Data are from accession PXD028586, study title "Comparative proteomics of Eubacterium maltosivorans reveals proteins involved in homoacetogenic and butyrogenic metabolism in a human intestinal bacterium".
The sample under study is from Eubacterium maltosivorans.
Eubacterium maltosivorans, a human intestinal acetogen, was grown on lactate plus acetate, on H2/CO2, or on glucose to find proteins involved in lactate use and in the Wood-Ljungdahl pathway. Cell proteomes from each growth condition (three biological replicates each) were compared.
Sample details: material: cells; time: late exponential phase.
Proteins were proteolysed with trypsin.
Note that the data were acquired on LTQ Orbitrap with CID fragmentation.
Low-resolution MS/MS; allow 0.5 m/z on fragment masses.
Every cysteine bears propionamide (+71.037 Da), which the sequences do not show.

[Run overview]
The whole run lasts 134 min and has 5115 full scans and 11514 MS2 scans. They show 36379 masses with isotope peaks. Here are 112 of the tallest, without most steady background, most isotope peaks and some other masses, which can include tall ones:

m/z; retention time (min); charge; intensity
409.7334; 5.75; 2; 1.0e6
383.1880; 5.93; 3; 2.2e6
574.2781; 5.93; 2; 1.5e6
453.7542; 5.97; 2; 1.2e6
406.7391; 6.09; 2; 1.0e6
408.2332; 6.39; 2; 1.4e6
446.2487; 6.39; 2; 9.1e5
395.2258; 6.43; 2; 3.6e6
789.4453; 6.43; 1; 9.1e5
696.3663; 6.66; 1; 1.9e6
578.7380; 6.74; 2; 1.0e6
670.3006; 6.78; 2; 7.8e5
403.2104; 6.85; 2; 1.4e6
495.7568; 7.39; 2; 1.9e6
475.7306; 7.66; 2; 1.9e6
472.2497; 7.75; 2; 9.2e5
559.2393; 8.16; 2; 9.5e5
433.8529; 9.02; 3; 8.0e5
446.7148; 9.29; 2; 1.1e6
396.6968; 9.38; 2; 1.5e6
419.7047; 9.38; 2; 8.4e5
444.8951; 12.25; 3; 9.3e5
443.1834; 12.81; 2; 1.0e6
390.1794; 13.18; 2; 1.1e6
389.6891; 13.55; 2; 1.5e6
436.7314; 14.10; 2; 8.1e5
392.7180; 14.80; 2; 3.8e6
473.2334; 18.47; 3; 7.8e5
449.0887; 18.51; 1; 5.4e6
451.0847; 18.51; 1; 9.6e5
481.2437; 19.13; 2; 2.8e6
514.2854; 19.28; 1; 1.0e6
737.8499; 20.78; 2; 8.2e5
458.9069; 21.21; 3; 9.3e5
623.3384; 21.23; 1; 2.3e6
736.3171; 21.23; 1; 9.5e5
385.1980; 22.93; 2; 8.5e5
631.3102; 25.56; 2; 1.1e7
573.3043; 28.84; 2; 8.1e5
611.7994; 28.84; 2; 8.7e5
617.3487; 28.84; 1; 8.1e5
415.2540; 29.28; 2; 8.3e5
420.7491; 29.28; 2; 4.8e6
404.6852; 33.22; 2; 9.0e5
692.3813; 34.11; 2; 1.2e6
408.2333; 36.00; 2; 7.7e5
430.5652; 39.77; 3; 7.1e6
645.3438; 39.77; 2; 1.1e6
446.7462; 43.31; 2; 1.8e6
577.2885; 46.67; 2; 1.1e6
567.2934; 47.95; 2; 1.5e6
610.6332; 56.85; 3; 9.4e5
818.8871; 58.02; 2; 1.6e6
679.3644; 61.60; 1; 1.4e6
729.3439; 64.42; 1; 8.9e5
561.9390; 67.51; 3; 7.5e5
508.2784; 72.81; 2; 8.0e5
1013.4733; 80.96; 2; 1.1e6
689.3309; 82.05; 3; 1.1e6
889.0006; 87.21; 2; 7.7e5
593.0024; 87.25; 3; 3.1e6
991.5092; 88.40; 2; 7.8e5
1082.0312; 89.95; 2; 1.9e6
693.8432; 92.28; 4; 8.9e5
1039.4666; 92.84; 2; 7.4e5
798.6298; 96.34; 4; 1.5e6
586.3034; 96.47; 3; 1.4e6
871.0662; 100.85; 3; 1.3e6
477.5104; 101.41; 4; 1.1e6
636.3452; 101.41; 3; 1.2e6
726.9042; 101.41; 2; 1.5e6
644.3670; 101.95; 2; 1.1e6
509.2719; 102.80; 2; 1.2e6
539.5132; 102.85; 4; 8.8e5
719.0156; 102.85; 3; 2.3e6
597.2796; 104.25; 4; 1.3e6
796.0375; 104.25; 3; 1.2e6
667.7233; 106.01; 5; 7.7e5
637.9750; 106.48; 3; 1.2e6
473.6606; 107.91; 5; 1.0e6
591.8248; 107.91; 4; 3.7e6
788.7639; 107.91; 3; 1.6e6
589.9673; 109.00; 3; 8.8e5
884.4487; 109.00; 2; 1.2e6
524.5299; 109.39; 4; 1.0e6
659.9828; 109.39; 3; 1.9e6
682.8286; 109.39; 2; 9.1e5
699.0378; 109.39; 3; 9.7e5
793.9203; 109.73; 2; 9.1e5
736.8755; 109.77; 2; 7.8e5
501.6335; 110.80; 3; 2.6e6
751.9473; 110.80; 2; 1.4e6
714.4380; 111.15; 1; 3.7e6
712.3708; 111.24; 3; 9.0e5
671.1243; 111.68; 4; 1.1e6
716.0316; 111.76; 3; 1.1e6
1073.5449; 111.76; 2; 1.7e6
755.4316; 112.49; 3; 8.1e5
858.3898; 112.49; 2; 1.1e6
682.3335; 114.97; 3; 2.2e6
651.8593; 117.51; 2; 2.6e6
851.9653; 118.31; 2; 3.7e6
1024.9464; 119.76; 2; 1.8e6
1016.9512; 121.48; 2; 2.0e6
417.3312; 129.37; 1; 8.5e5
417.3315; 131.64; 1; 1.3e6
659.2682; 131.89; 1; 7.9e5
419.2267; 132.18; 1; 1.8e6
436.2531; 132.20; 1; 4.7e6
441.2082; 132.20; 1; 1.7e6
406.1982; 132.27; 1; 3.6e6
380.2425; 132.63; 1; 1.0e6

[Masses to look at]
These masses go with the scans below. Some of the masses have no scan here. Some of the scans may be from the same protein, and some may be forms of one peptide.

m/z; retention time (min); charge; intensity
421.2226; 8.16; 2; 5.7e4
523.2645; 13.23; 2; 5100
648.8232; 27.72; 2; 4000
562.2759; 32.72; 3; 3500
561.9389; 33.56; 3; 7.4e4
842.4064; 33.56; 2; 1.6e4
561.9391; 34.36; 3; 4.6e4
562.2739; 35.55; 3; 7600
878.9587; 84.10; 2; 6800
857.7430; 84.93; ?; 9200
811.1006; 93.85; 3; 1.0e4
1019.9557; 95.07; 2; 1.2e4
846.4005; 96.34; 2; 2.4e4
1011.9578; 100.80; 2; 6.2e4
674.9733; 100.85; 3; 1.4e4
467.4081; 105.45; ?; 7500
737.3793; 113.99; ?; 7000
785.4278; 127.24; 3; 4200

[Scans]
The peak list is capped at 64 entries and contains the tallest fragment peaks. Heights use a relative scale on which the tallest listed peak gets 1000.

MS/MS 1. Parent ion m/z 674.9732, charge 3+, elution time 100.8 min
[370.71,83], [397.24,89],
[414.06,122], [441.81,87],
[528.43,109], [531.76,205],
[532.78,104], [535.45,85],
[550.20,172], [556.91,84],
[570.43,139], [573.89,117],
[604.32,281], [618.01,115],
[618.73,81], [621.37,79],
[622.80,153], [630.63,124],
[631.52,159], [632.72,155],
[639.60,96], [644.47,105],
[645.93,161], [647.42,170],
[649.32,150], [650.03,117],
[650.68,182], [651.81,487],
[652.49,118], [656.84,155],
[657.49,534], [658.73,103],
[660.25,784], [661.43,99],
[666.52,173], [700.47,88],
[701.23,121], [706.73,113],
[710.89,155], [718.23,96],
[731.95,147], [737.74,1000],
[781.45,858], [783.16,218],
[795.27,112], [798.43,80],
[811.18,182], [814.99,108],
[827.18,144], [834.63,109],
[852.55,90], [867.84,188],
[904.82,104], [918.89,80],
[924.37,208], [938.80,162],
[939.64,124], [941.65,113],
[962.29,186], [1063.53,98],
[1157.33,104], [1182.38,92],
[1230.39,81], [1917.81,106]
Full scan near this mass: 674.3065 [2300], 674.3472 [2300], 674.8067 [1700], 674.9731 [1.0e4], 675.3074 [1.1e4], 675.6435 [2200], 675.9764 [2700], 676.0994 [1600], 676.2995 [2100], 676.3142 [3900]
Proposed sequence: MAEAFPAEDPGDAADVFAAK (prob. 90%)
Marked peaks:
[370.71,83] <unknown>, [397.24,89] <unknown>,
[414.06,122] <unknown>, [441.81,87] <unknown>,
[528.43,109] <unknown>, [531.76,205] <y11^2+>,
[532.78,104] <unknown>, [535.45,85] <y5>,
[550.20,172] <b5>, [556.91,84] <unknown>,
[570.43,139] <unknown>, [573.89,117] <unknown>,
[604.32,281] <unknown>, [618.01,115] <unknown>,
[618.73,81] <unknown>, [621.37,79] <unknown>,
[622.80,153] <unknown>, [630.63,124] <unknown>,
[631.52,159] <unknown>, [632.72,155] <unknown>,
[639.60,96] <unknown>, [644.47,105] <y13-H2O^2+>,
[645.93,161] <unknown>, [647.42,170] <b6>,
[649.32,150] <unknown>, [650.03,117] <unknown>,
[650.68,182] <unknown>, [651.81,487] <b13^2+>,
[652.49,118] <unknown>, [656.84,155] <unknown>,
[657.49,534] <unknown>, [658.73,103] <unknown>,
[660.25,784] <unknown>, [661.43,99] <unknown>,
[666.52,173] <unknown>, [700.47,88] <b7-H2O>,
[701.23,121] <unknown>, [706.73,113] <unknown>,
[710.89,155] <unknown>, [718.23,96] <b7>,
[731.95,147] <unknown>, [737.74,1000] <y15^2+>,
[781.45,858] <unknown>, [783.16,218] <unknown>,
[795.27,112] <unknown>, [798.43,80] <unknown>,
[811.18,182] <y16^2+>, [814.99,108] <unknown>,
[827.18,144] <unknown>, [834.63,109] <unknown>,
[852.55,90] <unknown>, [867.84,188] <b17^2+>,
[904.82,104] <unknown>, [918.89,80] <unknown>,
[924.37,208] <unknown>, [938.80,162] <b19^2+>,
[939.64,124] <unknown>, [941.65,113] <unknown>,
[962.29,186] <b9>, [1063.53,98] <unknown>,
[1157.33,104] <unknown>, [1182.38,92] <unknown>,
[1230.39,81] <unknown>, [1917.81,106] <unknown>

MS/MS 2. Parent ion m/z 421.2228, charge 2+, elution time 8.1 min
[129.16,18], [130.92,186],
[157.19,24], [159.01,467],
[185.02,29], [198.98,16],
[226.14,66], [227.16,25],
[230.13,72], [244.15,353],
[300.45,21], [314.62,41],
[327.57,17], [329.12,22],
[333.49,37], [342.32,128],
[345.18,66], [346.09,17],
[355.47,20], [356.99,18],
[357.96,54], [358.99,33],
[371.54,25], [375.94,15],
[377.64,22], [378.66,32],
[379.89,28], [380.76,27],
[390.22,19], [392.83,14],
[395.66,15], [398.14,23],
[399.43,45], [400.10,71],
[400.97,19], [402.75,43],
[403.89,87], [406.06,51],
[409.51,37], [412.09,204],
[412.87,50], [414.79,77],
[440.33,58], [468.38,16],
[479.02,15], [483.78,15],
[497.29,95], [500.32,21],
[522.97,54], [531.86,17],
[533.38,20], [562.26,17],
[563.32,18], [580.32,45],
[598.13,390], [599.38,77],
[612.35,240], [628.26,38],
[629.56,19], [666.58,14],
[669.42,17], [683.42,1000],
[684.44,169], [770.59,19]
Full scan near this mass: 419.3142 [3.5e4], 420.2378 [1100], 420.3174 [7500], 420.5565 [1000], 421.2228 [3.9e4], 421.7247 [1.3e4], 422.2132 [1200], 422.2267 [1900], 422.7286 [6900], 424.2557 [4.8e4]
Proposed sequence: SAADGPVPK (prob. 99%)
Marked peaks:
[129.16,18] <unknown>, [130.92,186] <unknown>,
[157.19,24] <unknown>, [159.01,467] <b2>,
[185.02,29] <unknown>, [198.98,16] <unknown>,
[226.14,66] <y2-H2O>, [227.16,25] <unknown>,
[230.13,72] <b3>, [244.15,353] <y2>,
[300.45,21] <unknown>, [314.62,41] <unknown>,
[327.57,17] <unknown>, [329.12,22] <unknown>,
[333.49,37] <unknown>, [342.32,128] <y7^2+>,
[345.18,66] <b4>, [346.09,17] <unknown>,
[355.47,20] <unknown>, [356.99,18] <unknown>,
[357.96,54] <unknown>, [358.99,33] <unknown>,
[371.54,25] <unknown>, [375.94,15] <unknown>,
[377.64,22] <unknown>, [378.66,32] <unknown>,
[379.89,28] <unknown>, [380.76,27] <unknown>,
[390.22,19] <unknown>, [392.83,14] <unknown>,
[395.66,15] <unknown>, [398.14,23] <unknown>,
[399.43,45] <unknown>, [400.10,71] <unknown>,
[400.97,19] <unknown>, [402.75,43] <unknown>,
[403.89,87] <unknown>, [406.06,51] <unknown>,
[409.51,37] <unknown>, [412.09,204] <precursor-H2O^2+>,
[412.87,50] <unknown>, [414.79,77] <unknown>,
[440.33,58] <y4>, [468.38,16] <unknown>,
[479.02,15] <unknown>, [483.78,15] <unknown>,
[497.29,95] <y5>, [500.32,21] <unknown>,
[522.97,54] <unknown>, [531.86,17] <unknown>,
[533.38,20] <unknown>, [562.26,17] <unknown>,
[563.32,18] <unknown>, [580.32,45] <b7-H2O>,
[598.13,390] <b7>, [599.38,77] <unknown>,
[612.35,240] <y6>, [628.26,38] <unknown>,
[629.56,19] <unknown>, [666.58,14] <unknown>,
[669.42,17] <unknown>, [683.42,1000] <y7>,
[684.44,169] <y7 isotope>, [770.59,19] <unknown>

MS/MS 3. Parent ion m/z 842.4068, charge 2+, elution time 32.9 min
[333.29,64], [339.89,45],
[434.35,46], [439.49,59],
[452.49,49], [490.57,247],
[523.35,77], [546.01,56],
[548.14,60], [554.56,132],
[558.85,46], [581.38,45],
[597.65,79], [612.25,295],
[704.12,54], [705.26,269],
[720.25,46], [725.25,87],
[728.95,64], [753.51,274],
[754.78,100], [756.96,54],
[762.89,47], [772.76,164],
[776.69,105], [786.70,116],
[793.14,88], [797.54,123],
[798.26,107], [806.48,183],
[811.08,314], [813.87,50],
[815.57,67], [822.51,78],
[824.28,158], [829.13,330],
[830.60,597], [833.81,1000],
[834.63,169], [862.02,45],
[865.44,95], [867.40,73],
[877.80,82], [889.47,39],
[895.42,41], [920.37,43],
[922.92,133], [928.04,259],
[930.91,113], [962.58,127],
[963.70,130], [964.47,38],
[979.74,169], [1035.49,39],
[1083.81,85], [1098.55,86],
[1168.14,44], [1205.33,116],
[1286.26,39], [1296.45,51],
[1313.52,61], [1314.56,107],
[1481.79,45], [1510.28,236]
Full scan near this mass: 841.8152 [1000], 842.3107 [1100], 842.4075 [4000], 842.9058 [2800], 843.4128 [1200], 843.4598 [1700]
Proposed sequence: NAFENEPERPEPVR (prob. 99%)
Marked peaks:
[333.29,64] <b3>, [339.89,45] <unknown>,
[434.35,46] <a4>, [439.49,59] <unknown>,
[452.49,49] <unknown>, [490.57,247] <y8^2+>,
[523.35,77] <unknown>, [546.01,56] <unknown>,
[548.14,60] <a5>, [554.56,132] <unknown>,
[558.85,46] <unknown>, [581.38,45] <unknown>,
[597.65,79] <unknown>, [612.25,295] <y10^2+>,
[704.12,54] <unknown>, [705.26,269] <b6>,
[720.25,46] <unknown>, [725.25,87] <unknown>,
[728.95,64] <unknown>, [753.51,274] <y6>,
[754.78,100] <unknown>, [756.96,54] <unknown>,
[762.89,47] <unknown>, [772.76,164] <unknown>,
[776.69,105] <unknown>, [786.70,116] <unknown>,
[793.14,88] <unknown>, [797.54,123] <unknown>,
[798.26,107] <unknown>, [806.48,183] <unknown>,
[811.08,314] <unknown>, [813.87,50] <unknown>,
[815.57,67] <unknown>, [822.51,78] <unknown>,
[824.28,158] <unknown>, [829.13,330] <unknown>,
[830.60,597] <unknown>, [833.81,1000] <precursor-H2O^2+>,
[834.63,169] <unknown>, [862.02,45] <unknown>,
[865.44,95] <y7-NH3>, [867.40,73] <unknown>,
[877.80,82] <unknown>, [889.47,39] <unknown>,
[895.42,41] <unknown>, [920.37,43] <unknown>,
[922.92,133] <unknown>, [928.04,259] <unknown>,
[930.91,113] <unknown>, [962.58,127] <y8-NH3>,
[963.70,130] <unknown>, [964.47,38] <unknown>,
[979.74,169] <y8>, [1035.49,39] <unknown>,
[1083.81,85] <unknown>, [1098.55,86] <unknown>,
[1168.14,44] <unknown>, [1205.33,116] <unknown>,
[1286.26,39] <unknown>, [1296.45,51] <b11-NH3>,
[1313.52,61] <b11>, [1314.56,107] <unknown>,
[1481.79,45] <unknown>, [1510.28,236] <unknown>

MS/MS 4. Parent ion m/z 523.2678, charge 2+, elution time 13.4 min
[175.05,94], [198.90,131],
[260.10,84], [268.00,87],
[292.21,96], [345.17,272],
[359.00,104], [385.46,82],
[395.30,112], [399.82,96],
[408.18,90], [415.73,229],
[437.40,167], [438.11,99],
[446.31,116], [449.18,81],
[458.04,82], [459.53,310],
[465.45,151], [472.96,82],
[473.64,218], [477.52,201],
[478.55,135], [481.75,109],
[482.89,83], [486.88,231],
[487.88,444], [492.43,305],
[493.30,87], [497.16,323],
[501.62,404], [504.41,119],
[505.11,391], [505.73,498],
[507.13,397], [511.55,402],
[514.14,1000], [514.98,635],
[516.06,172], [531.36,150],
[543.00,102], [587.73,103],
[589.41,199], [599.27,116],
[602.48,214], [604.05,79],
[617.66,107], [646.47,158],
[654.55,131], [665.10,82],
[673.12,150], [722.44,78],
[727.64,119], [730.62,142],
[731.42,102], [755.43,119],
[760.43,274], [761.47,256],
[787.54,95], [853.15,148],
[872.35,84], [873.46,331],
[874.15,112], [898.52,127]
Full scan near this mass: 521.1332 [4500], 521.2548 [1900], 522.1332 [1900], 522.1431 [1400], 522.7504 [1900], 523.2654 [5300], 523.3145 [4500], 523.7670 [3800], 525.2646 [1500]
Proposed sequence: ATINDGEAVR (prob. 99%)
Marked peaks:
[175.05,94] <y1>, [198.90,131] <unknown>,
[260.10,84] <unknown>, [268.00,87] <unknown>,
[292.21,96] <unknown>, [345.17,272] <y3>,
[359.00,104] <unknown>, [385.46,82] <unknown>,
[395.30,112] <unknown>, [399.82,96] <unknown>,
[408.18,90] <unknown>, [415.73,229] <unknown>,
[437.40,167] <y8^2+>, [438.11,99] <unknown>,
[446.31,116] <unknown>, [449.18,81] <unknown>,
[458.04,82] <unknown>, [459.53,310] <unknown>,
[465.45,151] <unknown>, [472.96,82] <unknown>,
[473.64,218] <unknown>, [477.52,201] <unknown>,
[478.55,135] <unknown>, [481.75,109] <unknown>,
[482.89,83] <unknown>, [486.88,231] <unknown>,
[487.88,444] <y9^2+>, [492.43,305] <unknown>,
[493.30,87] <unknown>, [497.16,323] <b5-H2O>,
[501.62,404] <unknown>, [504.41,119] <unknown>,
[505.11,391] <unknown>, [505.73,498] <unknown>,
[507.13,397] <unknown>, [511.55,402] <unknown>,
[514.14,1000] <precursor-H2O^2+>, [514.98,635] <unknown>,
[516.06,172] <unknown>, [531.36,150] <y5>,
[543.00,102] <unknown>, [587.73,103] <unknown>,
[589.41,199] <unknown>, [599.27,116] <unknown>,
[602.48,214] <unknown>, [604.05,79] <unknown>,
[617.66,107] <unknown>, [646.47,158] <y6>,
[654.55,131] <unknown>, [665.10,82] <unknown>,
[673.12,150] <unknown>, [722.44,78] <unknown>,
[727.64,119] <unknown>, [730.62,142] <unknown>,
[731.42,102] <unknown>, [755.43,119] <b8-NH3>,
[760.43,274] <y7>, [761.47,256] <unknown>,
[787.54,95] <unknown>, [853.15,148] <unknown>,
[872.35,84] <unknown>, [873.46,331] <y8>,
[874.15,112] <unknown>, [898.52,127] <unknown>

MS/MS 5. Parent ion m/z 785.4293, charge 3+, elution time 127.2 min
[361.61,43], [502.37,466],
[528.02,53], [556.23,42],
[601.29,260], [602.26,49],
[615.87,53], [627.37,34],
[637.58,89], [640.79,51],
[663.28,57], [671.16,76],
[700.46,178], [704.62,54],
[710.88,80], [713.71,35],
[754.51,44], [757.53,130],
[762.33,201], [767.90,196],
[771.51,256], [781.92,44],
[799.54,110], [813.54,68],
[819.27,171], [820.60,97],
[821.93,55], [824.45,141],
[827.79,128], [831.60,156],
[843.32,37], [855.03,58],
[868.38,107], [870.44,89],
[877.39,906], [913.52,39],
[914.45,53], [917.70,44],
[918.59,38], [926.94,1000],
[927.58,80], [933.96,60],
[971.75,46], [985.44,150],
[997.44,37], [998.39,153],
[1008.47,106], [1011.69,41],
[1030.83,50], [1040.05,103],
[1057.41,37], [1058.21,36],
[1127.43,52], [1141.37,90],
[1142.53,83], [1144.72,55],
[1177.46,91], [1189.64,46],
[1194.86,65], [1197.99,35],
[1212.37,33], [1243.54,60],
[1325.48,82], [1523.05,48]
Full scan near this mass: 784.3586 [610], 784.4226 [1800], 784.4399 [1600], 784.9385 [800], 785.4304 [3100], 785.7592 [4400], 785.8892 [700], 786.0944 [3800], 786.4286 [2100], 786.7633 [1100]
Proposed sequence: IQNSAIEELITLDTLVVPEEK (prob. 99%)
Marked peaks:
[361.61,43] <unknown>, [502.37,466] <y4>,
[528.02,53] <unknown>, [556.23,42] <b10^2+>,
[601.29,260] <y5>, [602.26,49] <y5 isotope>,
[615.87,53] <unknown>, [627.37,34] <b6>,
[637.58,89] <unknown>, [640.79,51] <unknown>,
[663.28,57] <b12^2+>, [671.16,76] <unknown>,
[700.46,178] <y6>, [704.62,54] <unknown>,
[710.88,80] <unknown>, [713.71,35] <unknown>,
[754.51,44] <unknown>, [757.53,130] <unknown>,
[762.33,201] <b14-H2O^2+>, [767.90,196] <unknown>,
[771.51,256] <b14^2+>, [781.92,44] <unknown>,
[799.54,110] <unknown>, [813.54,68] <y7>,
[819.27,171] <unknown>, [820.60,97] <unknown>,
[821.93,55] <unknown>, [824.45,141] <unknown>,
[827.79,128] <b15^2+>, [831.60,156] <unknown>,
[843.32,37] <unknown>, [855.03,58] <unknown>,
[868.38,107] <b8-NH3 or b16-H2O^2+>, [870.44,89] <unknown>,
[877.39,906] <b16^2+>, [913.52,39] <unknown>,
[914.45,53] <y8>, [917.70,44] <unknown>,
[918.59,38] <unknown>, [926.94,1000] <b17^2+>,
[927.58,80] <unknown>, [933.96,60] <unknown>,
[971.75,46] <unknown>, [985.44,150] <unknown>,
[997.44,37] <unknown>, [998.39,153] <b9>,
[1008.47,106] <unknown>, [1011.69,41] <unknown>,
[1030.83,50] <unknown>, [1040.05,103] <b19^2+>,
[1057.41,37] <unknown>, [1058.21,36] <unknown>,
[1127.43,52] <unknown>, [1141.37,90] <unknown>,
[1142.53,83] <unknown>, [1144.72,55] <unknown>,
[1177.46,91] <unknown>, [1189.64,46] <unknown>,
[1194.86,65] <unknown>, [1197.99,35] <unknown>,
[1212.37,33] <unknown>, [1243.54,60] <y11>,
[1325.48,82] <b12>, [1523.05,48] <unknown>

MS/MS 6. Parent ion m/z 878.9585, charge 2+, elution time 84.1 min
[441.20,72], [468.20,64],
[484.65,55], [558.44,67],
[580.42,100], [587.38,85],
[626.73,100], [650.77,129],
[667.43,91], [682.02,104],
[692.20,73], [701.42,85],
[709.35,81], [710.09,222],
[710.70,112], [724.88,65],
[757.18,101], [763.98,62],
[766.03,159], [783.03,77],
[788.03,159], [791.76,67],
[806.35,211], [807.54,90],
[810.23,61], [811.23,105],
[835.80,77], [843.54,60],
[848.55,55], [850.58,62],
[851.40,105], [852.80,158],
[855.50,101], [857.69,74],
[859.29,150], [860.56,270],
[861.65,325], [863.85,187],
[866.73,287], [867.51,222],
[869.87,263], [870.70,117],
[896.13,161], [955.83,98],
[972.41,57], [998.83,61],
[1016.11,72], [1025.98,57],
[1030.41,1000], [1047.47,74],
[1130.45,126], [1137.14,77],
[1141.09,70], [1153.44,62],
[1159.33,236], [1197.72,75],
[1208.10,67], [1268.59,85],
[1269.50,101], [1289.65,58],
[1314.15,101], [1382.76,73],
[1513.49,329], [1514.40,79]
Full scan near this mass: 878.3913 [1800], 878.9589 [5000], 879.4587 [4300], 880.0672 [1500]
Proposed sequence: ILSGNLEPSSGDVIMPK (prob. 99%)
Marked peaks:
[441.20,72] <unknown>, [468.20,64] <b5-NH3>,
[484.65,55] <unknown>, [558.44,67] <unknown>,
[580.42,100] <y11^2+ or b6-H2O>, [587.38,85] <y5>,
[626.73,100] <unknown>, [650.77,129] <unknown>,
[667.43,91] <unknown>, [682.02,104] <unknown>,
[692.20,73] <unknown>, [701.42,85] <unknown>,
[709.35,81] <b7-H2O>, [710.09,222] <b7-NH3>,
[710.70,112] <unknown>, [724.88,65] <unknown>,
[757.18,101] <unknown>, [763.98,62] <unknown>,
[766.03,159] <y15^2+>, [783.03,77] <unknown>,
[788.03,159] <unknown>, [791.76,67] <unknown>,
[806.35,211] <b8-H2O>, [807.54,90] <b8-H2O isotope>,
[810.23,61] <unknown>, [811.23,105] <unknown>,
[835.80,77] <unknown>, [843.54,60] <unknown>,
[848.55,55] <unknown>, [850.58,62] <unknown>,
[851.40,105] <unknown>, [852.80,158] <unknown>,
[855.50,101] <unknown>, [857.69,74] <unknown>,
[859.29,150] <unknown>, [860.56,270] <unknown>,
[861.65,325] <unknown>, [863.85,187] <unknown>,
[866.73,287] <unknown>, [867.51,222] <unknown>,
[869.87,263] <precursor-H2O^2+>, [870.70,117] <unknown>,
[896.13,161] <unknown>, [955.83,98] <unknown>,
[972.41,57] <unknown>, [998.83,61] <unknown>,
[1016.11,72] <unknown>, [1025.98,57] <unknown>,
[1030.41,1000] <y10>, [1047.47,74] <unknown>,
[1130.45,126] <unknown>, [1137.14,77] <unknown>,
[1141.09,70] <unknown>, [1153.44,62] <b12-NH3>,
[1159.33,236] <y11>, [1197.72,75] <unknown>,
[1208.10,67] <unknown>, [1268.59,85] <unknown>,
[1269.50,101] <b13>, [1289.65,58] <unknown>,
[1314.15,101] <unknown>, [1382.76,73] <b14>,
[1513.49,329] <b15>, [1514.40,79] <b15 isotope>

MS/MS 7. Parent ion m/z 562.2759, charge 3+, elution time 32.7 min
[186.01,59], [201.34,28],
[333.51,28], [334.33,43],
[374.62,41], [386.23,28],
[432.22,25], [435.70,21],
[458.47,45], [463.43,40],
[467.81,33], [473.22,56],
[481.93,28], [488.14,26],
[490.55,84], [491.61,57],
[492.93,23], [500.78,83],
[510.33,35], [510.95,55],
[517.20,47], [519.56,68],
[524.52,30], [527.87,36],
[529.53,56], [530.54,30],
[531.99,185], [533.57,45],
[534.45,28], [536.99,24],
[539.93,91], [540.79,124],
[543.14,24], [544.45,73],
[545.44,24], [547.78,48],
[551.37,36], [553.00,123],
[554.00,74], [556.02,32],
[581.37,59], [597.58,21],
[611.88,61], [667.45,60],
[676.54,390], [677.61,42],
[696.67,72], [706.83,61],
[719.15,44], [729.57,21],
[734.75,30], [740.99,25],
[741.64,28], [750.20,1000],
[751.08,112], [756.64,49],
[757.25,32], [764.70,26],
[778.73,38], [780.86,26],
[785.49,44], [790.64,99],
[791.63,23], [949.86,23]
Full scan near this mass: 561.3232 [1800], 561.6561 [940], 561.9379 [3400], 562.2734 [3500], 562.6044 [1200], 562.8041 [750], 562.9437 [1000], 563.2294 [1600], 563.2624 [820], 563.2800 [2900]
Proposed sequence: NAFENEPERPEPVR with an M+1 precursor (prob. 95%)
Marked peaks:
[186.01,59] <b2>, [201.34,28] <unknown>,
[333.51,28] <unknown>, [334.33,43] <unknown>,
[374.62,41] <unknown>, [386.23,28] <unknown>,
[432.22,25] <unknown>, [435.70,21] <unknown>,
[458.47,45] <unknown>, [463.43,40] <unknown>,
[467.81,33] <unknown>, [473.22,56] <unknown>,
[481.93,28] <unknown>, [488.14,26] <unknown>,
[490.55,84] <y8^2+>, [491.61,57] <unknown>,
[492.93,23] <unknown>, [500.78,83] <unknown>,
[510.33,35] <unknown>, [510.95,55] <unknown>,
[517.20,47] <unknown>, [519.56,68] <unknown>,
[524.52,30] <unknown>, [527.87,36] <unknown>,
[529.53,56] <unknown>, [530.54,30] <unknown>,
[531.99,185] <unknown>, [533.57,45] <unknown>,
[534.45,28] <unknown>, [536.99,24] <unknown>,
[539.93,91] <unknown>, [540.79,124] <unknown>,
[543.14,24] <unknown>, [544.45,73] <unknown>,
[545.44,24] <unknown>, [547.78,48] <unknown>,
[551.37,36] <unknown>, [553.00,123] <unknown>,
[554.00,74] <unknown>, [556.02,32] <unknown>,
[581.37,59] <unknown>, [597.58,21] <unknown>,
[611.88,61] <y10^2+>, [667.45,60] <unknown>,
[676.54,390] <y11^2+>, [677.61,42] <unknown>,
[696.67,72] <unknown>, [706.83,61] <unknown>,
[719.15,44] <unknown>, [729.57,21] <unknown>,
[734.75,30] <unknown>, [740.99,25] <unknown>,
[741.64,28] <unknown>, [750.20,1000] <y12^2+>,
[751.08,112] <unknown>, [756.64,49] <unknown>,
[757.25,32] <unknown>, [764.70,26] <unknown>,
[778.73,38] <unknown>, [780.86,26] <unknown>,
[785.49,44] <unknown>, [790.64,99] <unknown>,
[791.63,23] <unknown>, [949.86,23] <unknown>

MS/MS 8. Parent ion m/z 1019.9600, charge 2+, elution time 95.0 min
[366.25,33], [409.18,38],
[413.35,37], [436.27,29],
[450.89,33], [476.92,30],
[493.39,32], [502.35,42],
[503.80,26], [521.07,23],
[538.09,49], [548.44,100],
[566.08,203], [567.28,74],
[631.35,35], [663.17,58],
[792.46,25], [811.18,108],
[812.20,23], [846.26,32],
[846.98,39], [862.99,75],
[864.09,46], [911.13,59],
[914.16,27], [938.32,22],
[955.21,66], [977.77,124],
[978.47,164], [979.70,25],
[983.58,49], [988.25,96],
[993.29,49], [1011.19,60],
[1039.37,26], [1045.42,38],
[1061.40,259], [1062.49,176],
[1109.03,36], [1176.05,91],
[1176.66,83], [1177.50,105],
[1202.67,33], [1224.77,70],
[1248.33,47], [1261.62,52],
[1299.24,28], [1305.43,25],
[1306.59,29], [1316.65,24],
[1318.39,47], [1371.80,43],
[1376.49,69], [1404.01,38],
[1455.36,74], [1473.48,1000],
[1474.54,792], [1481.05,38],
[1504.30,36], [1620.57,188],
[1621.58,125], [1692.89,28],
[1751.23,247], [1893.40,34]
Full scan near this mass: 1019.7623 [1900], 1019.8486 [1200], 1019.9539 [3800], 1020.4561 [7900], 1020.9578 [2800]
Compared with scan 1, this peptide measures about 16.01 Da heavier. Shared peaks include scan 1's y16^2+. Moved by the same mass: scan 1's b5 to 566.08, b6 to 663.17, b9 to 978.47.
Proposed sequence: M[Oxidation]AEAFPAEDPGDAADVFAAK (prob. 99%)
Marked peaks:
[366.25,33] <unknown>, [409.18,38] <unknown>,
[413.35,37] <unknown>, [436.27,29] <y4>,
[450.89,33] <unknown>, [476.92,30] <unknown>,
[493.39,32] <unknown>, [502.35,42] <unknown>,
[503.80,26] <unknown>, [521.07,23] <unknown>,
[538.09,49] <a5>, [548.44,100] <unknown>,
[566.08,203] <b5>, [567.28,74] <unknown>,
[631.35,35] <unknown>, [663.17,58] <b6>,
[792.46,25] <y8>, [811.18,108] <y16^2+>,
[812.20,23] <unknown>, [846.26,32] <unknown>,
[846.98,39] <unknown>, [862.99,75] <unknown>,
[864.09,46] <unknown>, [911.13,59] <unknown>,
[914.16,27] <unknown>, [938.32,22] <unknown>,
[955.21,66] <unknown>, [977.77,124] <unknown>,
[978.47,164] <b9>, [979.70,25] <unknown>,
[983.58,49] <unknown>, [988.25,96] <unknown>,
[993.29,49] <unknown>, [1011.19,60] <unknown>,
[1039.37,26] <unknown>, [1045.42,38] <unknown>,
[1061.40,259] <y11>, [1062.49,176] <y11 isotope>,
[1109.03,36] <unknown>, [1176.05,91] <unknown>,
[1176.66,83] <y12>, [1177.50,105] <unknown>,
[1202.67,33] <unknown>, [1224.77,70] <unknown>,
[1248.33,47] <unknown>, [1261.62,52] <unknown>,
[1299.24,28] <unknown>, [1305.43,25] <y13>,
[1306.59,29] <unknown>, [1316.65,24] <unknown>,
[1318.39,47] <b13>, [1371.80,43] <unknown>,
[1376.49,69] <y14>, [1404.01,38] <unknown>,
[1455.36,74] <unknown>, [1473.48,1000] <y15>,
[1474.54,792] <y15 isotope>, [1481.05,38] <unknown>,
[1504.30,36] <b15>, [1620.57,188] <y16>,
[1621.58,125] <y16 isotope>, [1692.89,28] <unknown>,
[1751.23,247] <unknown>, [1893.40,34] <unknown>

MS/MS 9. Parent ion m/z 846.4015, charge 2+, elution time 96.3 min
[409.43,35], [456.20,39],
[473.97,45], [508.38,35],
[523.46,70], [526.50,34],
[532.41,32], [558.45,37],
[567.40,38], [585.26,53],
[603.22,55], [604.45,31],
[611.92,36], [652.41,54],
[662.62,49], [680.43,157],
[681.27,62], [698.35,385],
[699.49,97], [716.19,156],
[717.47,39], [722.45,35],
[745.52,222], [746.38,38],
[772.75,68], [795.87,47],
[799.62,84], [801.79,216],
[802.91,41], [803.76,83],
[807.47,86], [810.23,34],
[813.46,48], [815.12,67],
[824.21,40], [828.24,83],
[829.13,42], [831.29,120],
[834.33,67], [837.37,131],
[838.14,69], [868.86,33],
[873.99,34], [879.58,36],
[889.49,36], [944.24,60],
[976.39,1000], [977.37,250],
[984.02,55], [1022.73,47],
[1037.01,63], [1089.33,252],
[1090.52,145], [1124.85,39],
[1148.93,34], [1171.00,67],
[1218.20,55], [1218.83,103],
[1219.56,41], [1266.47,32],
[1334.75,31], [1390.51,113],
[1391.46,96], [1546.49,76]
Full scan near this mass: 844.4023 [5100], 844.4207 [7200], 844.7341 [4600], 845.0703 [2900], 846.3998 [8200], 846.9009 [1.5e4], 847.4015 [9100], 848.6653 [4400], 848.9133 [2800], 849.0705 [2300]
Proposed sequence: TTVGDELPNLEGGMMK (prob. 99%)
Marked peaks:
[409.43,35] <unknown>, [456.20,39] <b5-H2O>,
[473.97,45] <b5>, [508.38,35] <unknown>,
[523.46,70] <unknown>, [526.50,34] <unknown>,
[532.41,32] <unknown>, [558.45,37] <unknown>,
[567.40,38] <unknown>, [585.26,53] <b6-H2O>,
[603.22,55] <b6>, [604.45,31] <unknown>,
[611.92,36] <unknown>, [652.41,54] <unknown>,
[662.62,49] <unknown>, [680.43,157] <unknown>,
[681.27,62] <unknown>, [698.35,385] <b7-H2O>,
[699.49,97] <b7-H2O isotope>, [716.19,156] <b7>,
[717.47,39] <unknown>, [722.45,35] <unknown>,
[745.52,222] <y14^2+>, [746.38,38] <unknown>,
[772.75,68] <unknown>, [795.87,47] <y15^2+>,
[799.62,84] <unknown>, [801.79,216] <unknown>,
[802.91,41] <unknown>, [803.76,83] <unknown>,
[807.47,86] <unknown>, [810.23,34] <unknown>,
[813.46,48] <b8>, [815.12,67] <unknown>,
[824.21,40] <unknown>, [828.24,83] <unknown>,
[829.13,42] <unknown>, [831.29,120] <unknown>,
[834.33,67] <unknown>, [837.37,131] <precursor-H2O^2+>,
[838.14,69] <unknown>, [868.86,33] <unknown>,
[873.99,34] <unknown>, [879.58,36] <unknown>,
[889.49,36] <unknown>, [944.24,60] <unknown>,
[976.39,1000] <y9>, [977.37,250] <y9 isotope>,
[984.02,55] <unknown>, [1022.73,47] <unknown>,
[1037.01,63] <unknown>, [1089.33,252] <y10>,
[1090.52,145] <y10 isotope>, [1124.85,39] <unknown>,
[1148.93,34] <unknown>, [1171.00,67] <unknown>,
[1218.20,55] <unknown>, [1218.83,103] <unknown>,
[1219.56,41] <unknown>, [1266.47,32] <b13-NH3>,
[1334.75,31] <unknown>, [1390.51,113] <y13>,
[1391.46,96] <y13 isotope>, [1546.49,76] <unknown>

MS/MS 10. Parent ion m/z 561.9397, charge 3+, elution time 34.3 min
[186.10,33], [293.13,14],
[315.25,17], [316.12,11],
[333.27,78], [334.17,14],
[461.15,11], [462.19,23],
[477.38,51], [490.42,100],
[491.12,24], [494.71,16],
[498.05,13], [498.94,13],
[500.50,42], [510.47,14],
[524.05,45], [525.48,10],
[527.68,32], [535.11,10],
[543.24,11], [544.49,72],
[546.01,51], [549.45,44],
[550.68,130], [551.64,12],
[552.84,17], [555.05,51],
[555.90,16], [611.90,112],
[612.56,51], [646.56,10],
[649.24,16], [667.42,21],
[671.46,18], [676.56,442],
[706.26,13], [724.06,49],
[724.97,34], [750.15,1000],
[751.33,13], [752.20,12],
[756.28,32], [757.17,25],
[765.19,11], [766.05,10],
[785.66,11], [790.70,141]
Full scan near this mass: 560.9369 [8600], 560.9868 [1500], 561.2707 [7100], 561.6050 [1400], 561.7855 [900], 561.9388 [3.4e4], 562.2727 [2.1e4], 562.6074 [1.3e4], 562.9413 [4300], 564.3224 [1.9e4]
The same neutral mass as scan 3, at another charge. Recurring here: scan 3's b3, y8^2+ and y10^2+.
Proposed sequence: NAFENEPERPEPVR (prob. 99%)
Marked peaks:
[186.10,33] <b2>, [293.13,14] <unknown>,
[315.25,17] <unknown>, [316.12,11] <unknown>,
[333.27,78] <b3>, [334.17,14] <unknown>,
[461.15,11] <unknown>, [462.19,23] <b4>,
[477.38,51] <unknown>, [490.42,100] <y8^2+>,
[491.12,24] <unknown>, [494.71,16] <unknown>,
[498.05,13] <unknown>, [498.94,13] <unknown>,
[500.50,42] <unknown>, [510.47,14] <unknown>,
[524.05,45] <unknown>, [525.48,10] <unknown>,
[527.68,32] <unknown>, [535.11,10] <unknown>,
[543.24,11] <unknown>, [544.49,72] <b9^2+>,
[546.01,51] <y9-H2O^2+>, [549.45,44] <unknown>,
[550.68,130] <unknown>, [551.64,12] <unknown>,
[552.84,17] <unknown>, [555.05,51] <y9^2+>,
[555.90,16] <unknown>, [611.90,112] <y10^2+>,
[612.56,51] <unknown>, [646.56,10] <unknown>,
[649.24,16] <unknown>, [667.42,21] <y11-H2O^2+>,
[671.46,18] <unknown>, [676.56,442] <y11^2+>,
[706.26,13] <unknown>, [724.06,49] <unknown>,
[724.97,34] <unknown>, [750.15,1000] <y12^2+>,
[751.33,13] <unknown>, [752.20,12] <unknown>,
[756.28,32] <unknown>, [757.17,25] <unknown>,
[765.19,11] <unknown>, [766.05,10] <unknown>,
[785.66,11] <unknown>, [790.70,141] <unknown>

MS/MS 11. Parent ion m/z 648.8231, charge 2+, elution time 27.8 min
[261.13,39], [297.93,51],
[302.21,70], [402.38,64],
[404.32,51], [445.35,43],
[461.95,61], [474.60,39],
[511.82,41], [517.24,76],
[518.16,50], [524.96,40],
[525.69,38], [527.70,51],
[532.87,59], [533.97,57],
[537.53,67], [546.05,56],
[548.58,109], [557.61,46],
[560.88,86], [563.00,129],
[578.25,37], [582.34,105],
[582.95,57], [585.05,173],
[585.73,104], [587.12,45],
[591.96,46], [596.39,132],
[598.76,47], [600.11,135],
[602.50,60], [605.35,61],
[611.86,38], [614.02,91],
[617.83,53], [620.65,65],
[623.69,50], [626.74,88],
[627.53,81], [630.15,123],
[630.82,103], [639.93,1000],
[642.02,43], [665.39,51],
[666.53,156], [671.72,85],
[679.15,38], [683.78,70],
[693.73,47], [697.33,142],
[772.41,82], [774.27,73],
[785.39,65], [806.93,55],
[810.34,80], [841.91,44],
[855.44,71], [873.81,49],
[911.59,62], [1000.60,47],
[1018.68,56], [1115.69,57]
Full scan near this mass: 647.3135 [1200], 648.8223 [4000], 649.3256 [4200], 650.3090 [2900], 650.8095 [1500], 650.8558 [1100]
Proposed sequence: AGEQTLTATYGGK (prob. 99%)
Marked peaks:
[261.13,39] <y3>, [297.93,51] <unknown>,
[302.21,70] <unknown>, [402.38,64] <unknown>,
[404.32,51] <unknown>, [445.35,43] <unknown>,
[461.95,61] <unknown>, [474.60,39] <unknown>,
[511.82,41] <unknown>, [517.24,76] <unknown>,
[518.16,50] <unknown>, [524.96,40] <unknown>,
[525.69,38] <unknown>, [527.70,51] <unknown>,
[532.87,59] <unknown>, [533.97,57] <unknown>,
[537.53,67] <unknown>, [546.05,56] <unknown>,
[548.58,109] <unknown>, [557.61,46] <unknown>,
[560.88,86] <unknown>, [563.00,129] <unknown>,
[578.25,37] <y6-H2O>, [582.34,105] <b6-H2O>,
[582.95,57] <unknown>, [585.05,173] <y11^2+>,
[585.73,104] <unknown>, [587.12,45] <unknown>,
[591.96,46] <unknown>, [596.39,132] <y6>,
[598.76,47] <unknown>, [600.11,135] <b6>,
[602.50,60] <unknown>, [605.35,61] <unknown>,
[611.86,38] <unknown>, [614.02,91] <unknown>,
[617.83,53] <unknown>, [620.65,65] <unknown>,
[623.69,50] <unknown>, [626.74,88] <unknown>,
[627.53,81] <unknown>, [630.15,123] <unknown>,
[630.82,103] <unknown>, [639.93,1000] <precursor-H2O^2+>,
[642.02,43] <unknown>, [665.39,51] <unknown>,
[666.53,156] <unknown>, [671.72,85] <unknown>,
[679.15,38] <unknown>, [683.78,70] <unknown>,
[693.73,47] <unknown>, [697.33,142] <y7>,
[772.41,82] <b8>, [774.27,73] <unknown>,
[785.39,65] <unknown>, [806.93,55] <unknown>,
[810.34,80] <y8>, [841.91,44] <unknown>,
[855.44,71] <b9-H2O>, [873.81,49] <unknown>,
[911.59,62] <y9>, [1000.60,47] <unknown>,
[1018.68,56] <unknown>, [1115.69,57] <unknown>

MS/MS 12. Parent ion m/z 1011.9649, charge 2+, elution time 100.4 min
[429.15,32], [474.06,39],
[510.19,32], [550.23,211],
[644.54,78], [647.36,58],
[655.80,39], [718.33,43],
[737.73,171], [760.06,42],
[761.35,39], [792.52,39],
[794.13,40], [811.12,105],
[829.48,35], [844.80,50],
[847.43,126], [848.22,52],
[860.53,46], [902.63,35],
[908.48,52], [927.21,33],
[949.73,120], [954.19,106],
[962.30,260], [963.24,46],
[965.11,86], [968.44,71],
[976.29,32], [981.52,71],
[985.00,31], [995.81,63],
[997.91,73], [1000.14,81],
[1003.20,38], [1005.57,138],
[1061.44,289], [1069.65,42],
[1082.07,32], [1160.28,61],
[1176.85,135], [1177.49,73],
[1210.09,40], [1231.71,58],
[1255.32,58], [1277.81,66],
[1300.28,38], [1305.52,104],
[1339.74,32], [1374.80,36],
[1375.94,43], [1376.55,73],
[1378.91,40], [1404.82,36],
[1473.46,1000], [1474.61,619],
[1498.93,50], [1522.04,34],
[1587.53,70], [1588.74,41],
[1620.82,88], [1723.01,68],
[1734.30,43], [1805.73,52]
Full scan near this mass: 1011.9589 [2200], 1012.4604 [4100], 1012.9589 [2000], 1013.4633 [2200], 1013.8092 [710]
Same neutral mass as scan 1, at another charge and at about the same time. Recurring here: scan 1's b5, b6, b7, b9, y15^2+ and y16^2+.
Proposed sequence: MAEAFPAEDPGDAADVFAAK (prob. 99%)
Marked peaks:
[429.15,32] <unknown>, [474.06,39] <unknown>,
[510.19,32] <unknown>, [550.23,211] <b5>,
[644.54,78] <unknown>, [647.36,58] <b6>,
[655.80,39] <unknown>, [718.33,43] <b7>,
[737.73,171] <y15^2+>, [760.06,42] <unknown>,
[761.35,39] <unknown>, [792.52,39] <y8>,
[794.13,40] <unknown>, [811.12,105] <y16^2+>,
[829.48,35] <b8-H2O>, [844.80,50] <unknown>,
[847.43,126] <b8>, [848.22,52] <unknown>,
[860.53,46] <unknown>, [902.63,35] <unknown>,
[908.48,52] <unknown>, [927.21,33] <unknown>,
[949.73,120] <unknown>, [954.19,106] <unknown>,
[962.30,260] <b9>, [963.24,46] <b9 isotope>,
[965.11,86] <unknown>, [968.44,71] <unknown>,
[976.29,32] <unknown>, [981.52,71] <unknown>,
[985.00,31] <unknown>, [995.81,63] <unknown>,
[997.91,73] <unknown>, [1000.14,81] <unknown>,
[1003.20,38] <unknown>, [1005.57,138] <unknown>,
[1061.44,289] <y11>, [1069.65,42] <unknown>,
[1082.07,32] <unknown>, [1160.28,61] <unknown>,
[1176.85,135] <unknown>, [1177.49,73] <unknown>,
[1210.09,40] <unknown>, [1231.71,58] <unknown>,
[1255.32,58] <unknown>, [1277.81,66] <unknown>,
[1300.28,38] <unknown>, [1305.52,104] <y13>,
[1339.74,32] <unknown>, [1374.80,36] <unknown>,
[1375.94,43] <unknown>, [1376.55,73] <y14>,
[1378.91,40] <unknown>, [1404.82,36] <unknown>,
[1473.46,1000] <y15>, [1474.61,619] <y15 isotope>,
[1498.93,50] <unknown>, [1522.04,34] <unknown>,
[1587.53,70] <b16>, [1588.74,41] <unknown>,
[1620.82,88] <y16>, [1723.01,68] <unknown>,
[1734.30,43] <unknown>, [1805.73,52] <b18>

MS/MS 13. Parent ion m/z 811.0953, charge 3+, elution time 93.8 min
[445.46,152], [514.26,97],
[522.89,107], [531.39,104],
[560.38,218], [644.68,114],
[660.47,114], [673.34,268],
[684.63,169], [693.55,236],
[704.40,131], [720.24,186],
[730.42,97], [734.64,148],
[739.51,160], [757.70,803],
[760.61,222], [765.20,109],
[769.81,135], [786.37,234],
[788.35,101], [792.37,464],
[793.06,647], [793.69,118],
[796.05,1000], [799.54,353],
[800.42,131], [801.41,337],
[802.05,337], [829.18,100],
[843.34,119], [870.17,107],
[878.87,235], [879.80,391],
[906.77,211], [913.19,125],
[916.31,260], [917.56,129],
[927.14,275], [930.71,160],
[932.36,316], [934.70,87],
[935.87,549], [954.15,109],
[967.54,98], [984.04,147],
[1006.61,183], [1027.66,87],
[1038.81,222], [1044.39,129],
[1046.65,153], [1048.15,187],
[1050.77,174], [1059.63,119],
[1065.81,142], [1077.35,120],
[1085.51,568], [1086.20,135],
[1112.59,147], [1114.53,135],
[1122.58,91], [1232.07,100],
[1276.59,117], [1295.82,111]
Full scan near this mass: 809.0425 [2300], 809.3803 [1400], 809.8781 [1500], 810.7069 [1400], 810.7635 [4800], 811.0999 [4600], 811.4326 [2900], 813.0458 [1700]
Proposed sequence: ALAVAAAPTKTDYLQGDAIDLAGGK with an M+1 precursor (prob. 99%)
Marked peaks:
[445.46,152] <unknown>, [514.26,97] <unknown>,
[522.89,107] <y11^2+>, [531.39,104] <unknown>,
[560.38,218] <y6>, [644.68,114] <unknown>,
[660.47,114] <unknown>, [673.34,268] <y7>,
[684.63,169] <unknown>, [693.55,236] <unknown>,
[704.40,131] <unknown>, [720.24,186] <unknown>,
[730.42,97] <unknown>, [734.64,148] <unknown>,
[739.51,160] <unknown>, [757.70,803] <b15^2+>,
[760.61,222] <unknown>, [765.20,109] <unknown>,
[769.81,135] <unknown>, [786.37,234] <b16^2+>,
[788.35,101] <unknown>, [792.37,464] <unknown>,
[793.06,647] <unknown>, [793.69,118] <unknown>,
[796.05,1000] <unknown>, [799.54,353] <unknown>,
[800.42,131] <unknown>, [801.41,337] <unknown>,
[802.05,337] <unknown>, [829.18,100] <unknown>,
[843.34,119] <unknown>, [870.17,107] <unknown>,
[878.87,235] <unknown>, [879.80,391] <b18^2+>,
[906.77,211] <unknown>, [913.19,125] <unknown>,
[916.31,260] <y10>, [917.56,129] <unknown>,
[927.14,275] <b19-H2O^2+>, [930.71,160] <unknown>,
[932.36,316] <y18^2+>, [934.70,87] <unknown>,
[935.87,549] <b19^2+>, [954.15,109] <unknown>,
[967.54,98] <y19^2+ or a11>, [984.04,147] <unknown>,
[1006.61,183] <unknown>, [1027.66,87] <unknown>,
[1038.81,222] <y21^2+>, [1044.39,129] <y11>,
[1046.65,153] <unknown>, [1048.15,187] <unknown>,
[1050.77,174] <unknown>, [1059.63,119] <unknown>,
[1065.81,142] <unknown>, [1077.35,120] <unknown>,
[1085.51,568] <b22^2+>, [1086.20,135] <unknown>,
[1112.59,147] <unknown>, [1114.53,135] <b23^2+ or y23-H2O^2+>,
[1122.58,91] <unknown>, [1232.07,100] <unknown>,
[1276.59,117] <unknown>, [1295.82,111] <unknown>

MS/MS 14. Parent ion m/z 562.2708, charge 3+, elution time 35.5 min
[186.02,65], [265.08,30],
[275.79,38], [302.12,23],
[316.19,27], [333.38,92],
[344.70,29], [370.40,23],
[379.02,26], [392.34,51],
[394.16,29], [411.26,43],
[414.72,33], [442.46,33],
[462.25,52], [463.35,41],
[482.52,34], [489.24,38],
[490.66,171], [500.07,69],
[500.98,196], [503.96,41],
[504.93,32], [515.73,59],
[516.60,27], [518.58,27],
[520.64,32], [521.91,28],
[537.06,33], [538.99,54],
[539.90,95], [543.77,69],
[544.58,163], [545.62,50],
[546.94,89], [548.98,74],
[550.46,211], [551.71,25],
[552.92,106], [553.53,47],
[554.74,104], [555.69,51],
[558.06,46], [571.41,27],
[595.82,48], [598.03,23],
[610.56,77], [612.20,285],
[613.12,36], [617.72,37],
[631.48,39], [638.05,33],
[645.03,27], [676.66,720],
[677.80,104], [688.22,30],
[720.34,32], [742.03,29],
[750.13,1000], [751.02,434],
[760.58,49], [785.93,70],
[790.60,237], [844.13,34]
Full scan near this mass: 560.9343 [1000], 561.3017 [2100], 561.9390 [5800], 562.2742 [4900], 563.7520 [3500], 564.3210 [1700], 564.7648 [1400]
Compared with scan 3, this peptide measures about 0.99 Da heavier. Recurring here: scan 3's b3, y8^2+ and y10^2+.
Proposed sequence: NAFEN[Deamidated]EPERPEPVR (prob. 65%)
Marked peaks:
[186.02,65] <unknown>, [265.08,30] <unknown>,
[275.79,38] <unknown>, [302.12,23] <unknown>,
[316.19,27] <unknown>, [333.38,92] <b3>,
[344.70,29] <unknown>, [370.40,23] <unknown>,
[379.02,26] <unknown>, [392.34,51] <unknown>,
[394.16,29] <unknown>, [411.26,43] <unknown>,
[414.72,33] <unknown>, [442.46,33] <unknown>,
[462.25,52] <b4>, [463.35,41] <unknown>,
[482.52,34] <unknown>, [489.24,38] <unknown>,
[490.66,171] <y8^2+>, [500.07,69] <unknown>,
[500.98,196] <y12^3+>, [503.96,41] <unknown>,
[504.93,32] <unknown>, [515.73,59] <unknown>,
[516.60,27] <unknown>, [518.58,27] <unknown>,
[520.64,32] <unknown>, [521.91,28] <unknown>,
[537.06,33] <unknown>, [538.99,54] <unknown>,
[539.90,95] <unknown>, [543.77,69] <unknown>,
[544.58,163] <b9^2+>, [545.62,50] <unknown>,
[546.94,89] <unknown>, [548.98,74] <unknown>,
[550.46,211] <unknown>, [551.71,25] <unknown>,
[552.92,106] <unknown>, [553.53,47] <unknown>,
[554.74,104] <y9^2+>, [555.69,51] <unknown>,
[558.06,46] <unknown>, [571.41,27] <unknown>,
[595.82,48] <unknown>, [598.03,23] <unknown>,
[610.56,77] <unknown>, [612.20,285] <y10^2+>,
[613.12,36] <unknown>, [617.72,37] <unknown>,
[631.48,39] <unknown>, [638.05,33] <unknown>,
[645.03,27] <unknown>, [676.66,720] <y11^2+>,
[677.80,104] <unknown>, [688.22,30] <unknown>,
[720.34,32] <unknown>, [742.03,29] <unknown>,
[750.13,1000] <y12^2+>, [751.02,434] <unknown>,
[760.58,49] <unknown>, [785.93,70] <unknown>,
[790.60,237] <unknown>, [844.13,34] <unknown>

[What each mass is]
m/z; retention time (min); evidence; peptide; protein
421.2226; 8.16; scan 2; SAADGPVPK; Zinc ribbon domain-containing protein (A0A4P9C6N6)
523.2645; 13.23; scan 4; ATINDGEAVR; BIG2 domain-containing protein (A0A4P9C7E5)
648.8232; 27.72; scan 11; AGEQTLTATYGGK; BIG2 domain-containing protein (A0A4P9C7E5)
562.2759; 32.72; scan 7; NAFENEPERPEPVR with an M+1 precursor; Zinc ribbon domain-containing protein (A0A4P9C6N6)
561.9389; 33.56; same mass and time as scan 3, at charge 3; NAFENEPERPEPVR; Zinc ribbon domain-containing protein (A0A4P9C6N6)
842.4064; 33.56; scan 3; NAFENEPERPEPVR; Zinc ribbon domain-containing protein (A0A4P9C6N6)
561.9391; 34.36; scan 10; NAFENEPERPEPVR; Zinc ribbon domain-containing protein (A0A4P9C6N6)
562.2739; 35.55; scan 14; NAFEN[Deamidated]EPERPEPVR (uncertain); Zinc ribbon domain-containing protein (A0A4P9C6N6), if the peptide is right
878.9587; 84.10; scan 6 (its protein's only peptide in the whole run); ILSGNLEPSSGDVIMPK; ABC transporter ATP-binding protein (A0A4P9C832) (rests on one peptide)
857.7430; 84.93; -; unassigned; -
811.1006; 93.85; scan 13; ALAVAAAPTKTDYLQGDAIDLAGGK with an M+1 precursor; BIG2 domain-containing protein (A0A4P9C7E5)
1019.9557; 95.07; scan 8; M[Oxidation]AEAFPAEDPGDAADVFAAK; Zinc ribbon domain-containing protein (A0A4P9C6N6)
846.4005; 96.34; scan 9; TTVGDELPNLEGGMMK; BIG2 domain-containing protein (A0A4P9C7E5)
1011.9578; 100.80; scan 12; MAEAFPAEDPGDAADVFAAK; Zinc ribbon domain-containing protein (A0A4P9C6N6)
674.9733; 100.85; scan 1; MAEAFPAEDPGDAADVFAAK; Zinc ribbon domain-containing protein (A0A4P9C6N6)
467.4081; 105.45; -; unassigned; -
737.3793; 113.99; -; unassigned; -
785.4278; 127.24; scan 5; IQNSAIEELITLDTLVVPEEK; prs

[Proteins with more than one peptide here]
- Scans 1, 2, 3, 7, 8, 10 and 12: 3 peptides of Zinc ribbon domain-containing protein (CPZ25_006465, A0A4P9C6N6). These scans cover residues 33-52 and 112-134 of its 209 residues. Scan 14 may belong here too.
- Scans 4, 9, 11 and 13: 4 peptides of BIG2 domain-containing protein (CPZ25_008880, A0A4P9C7E5). These scans cover residues 264-288, 356-381 and 398-410 of its 487 residues.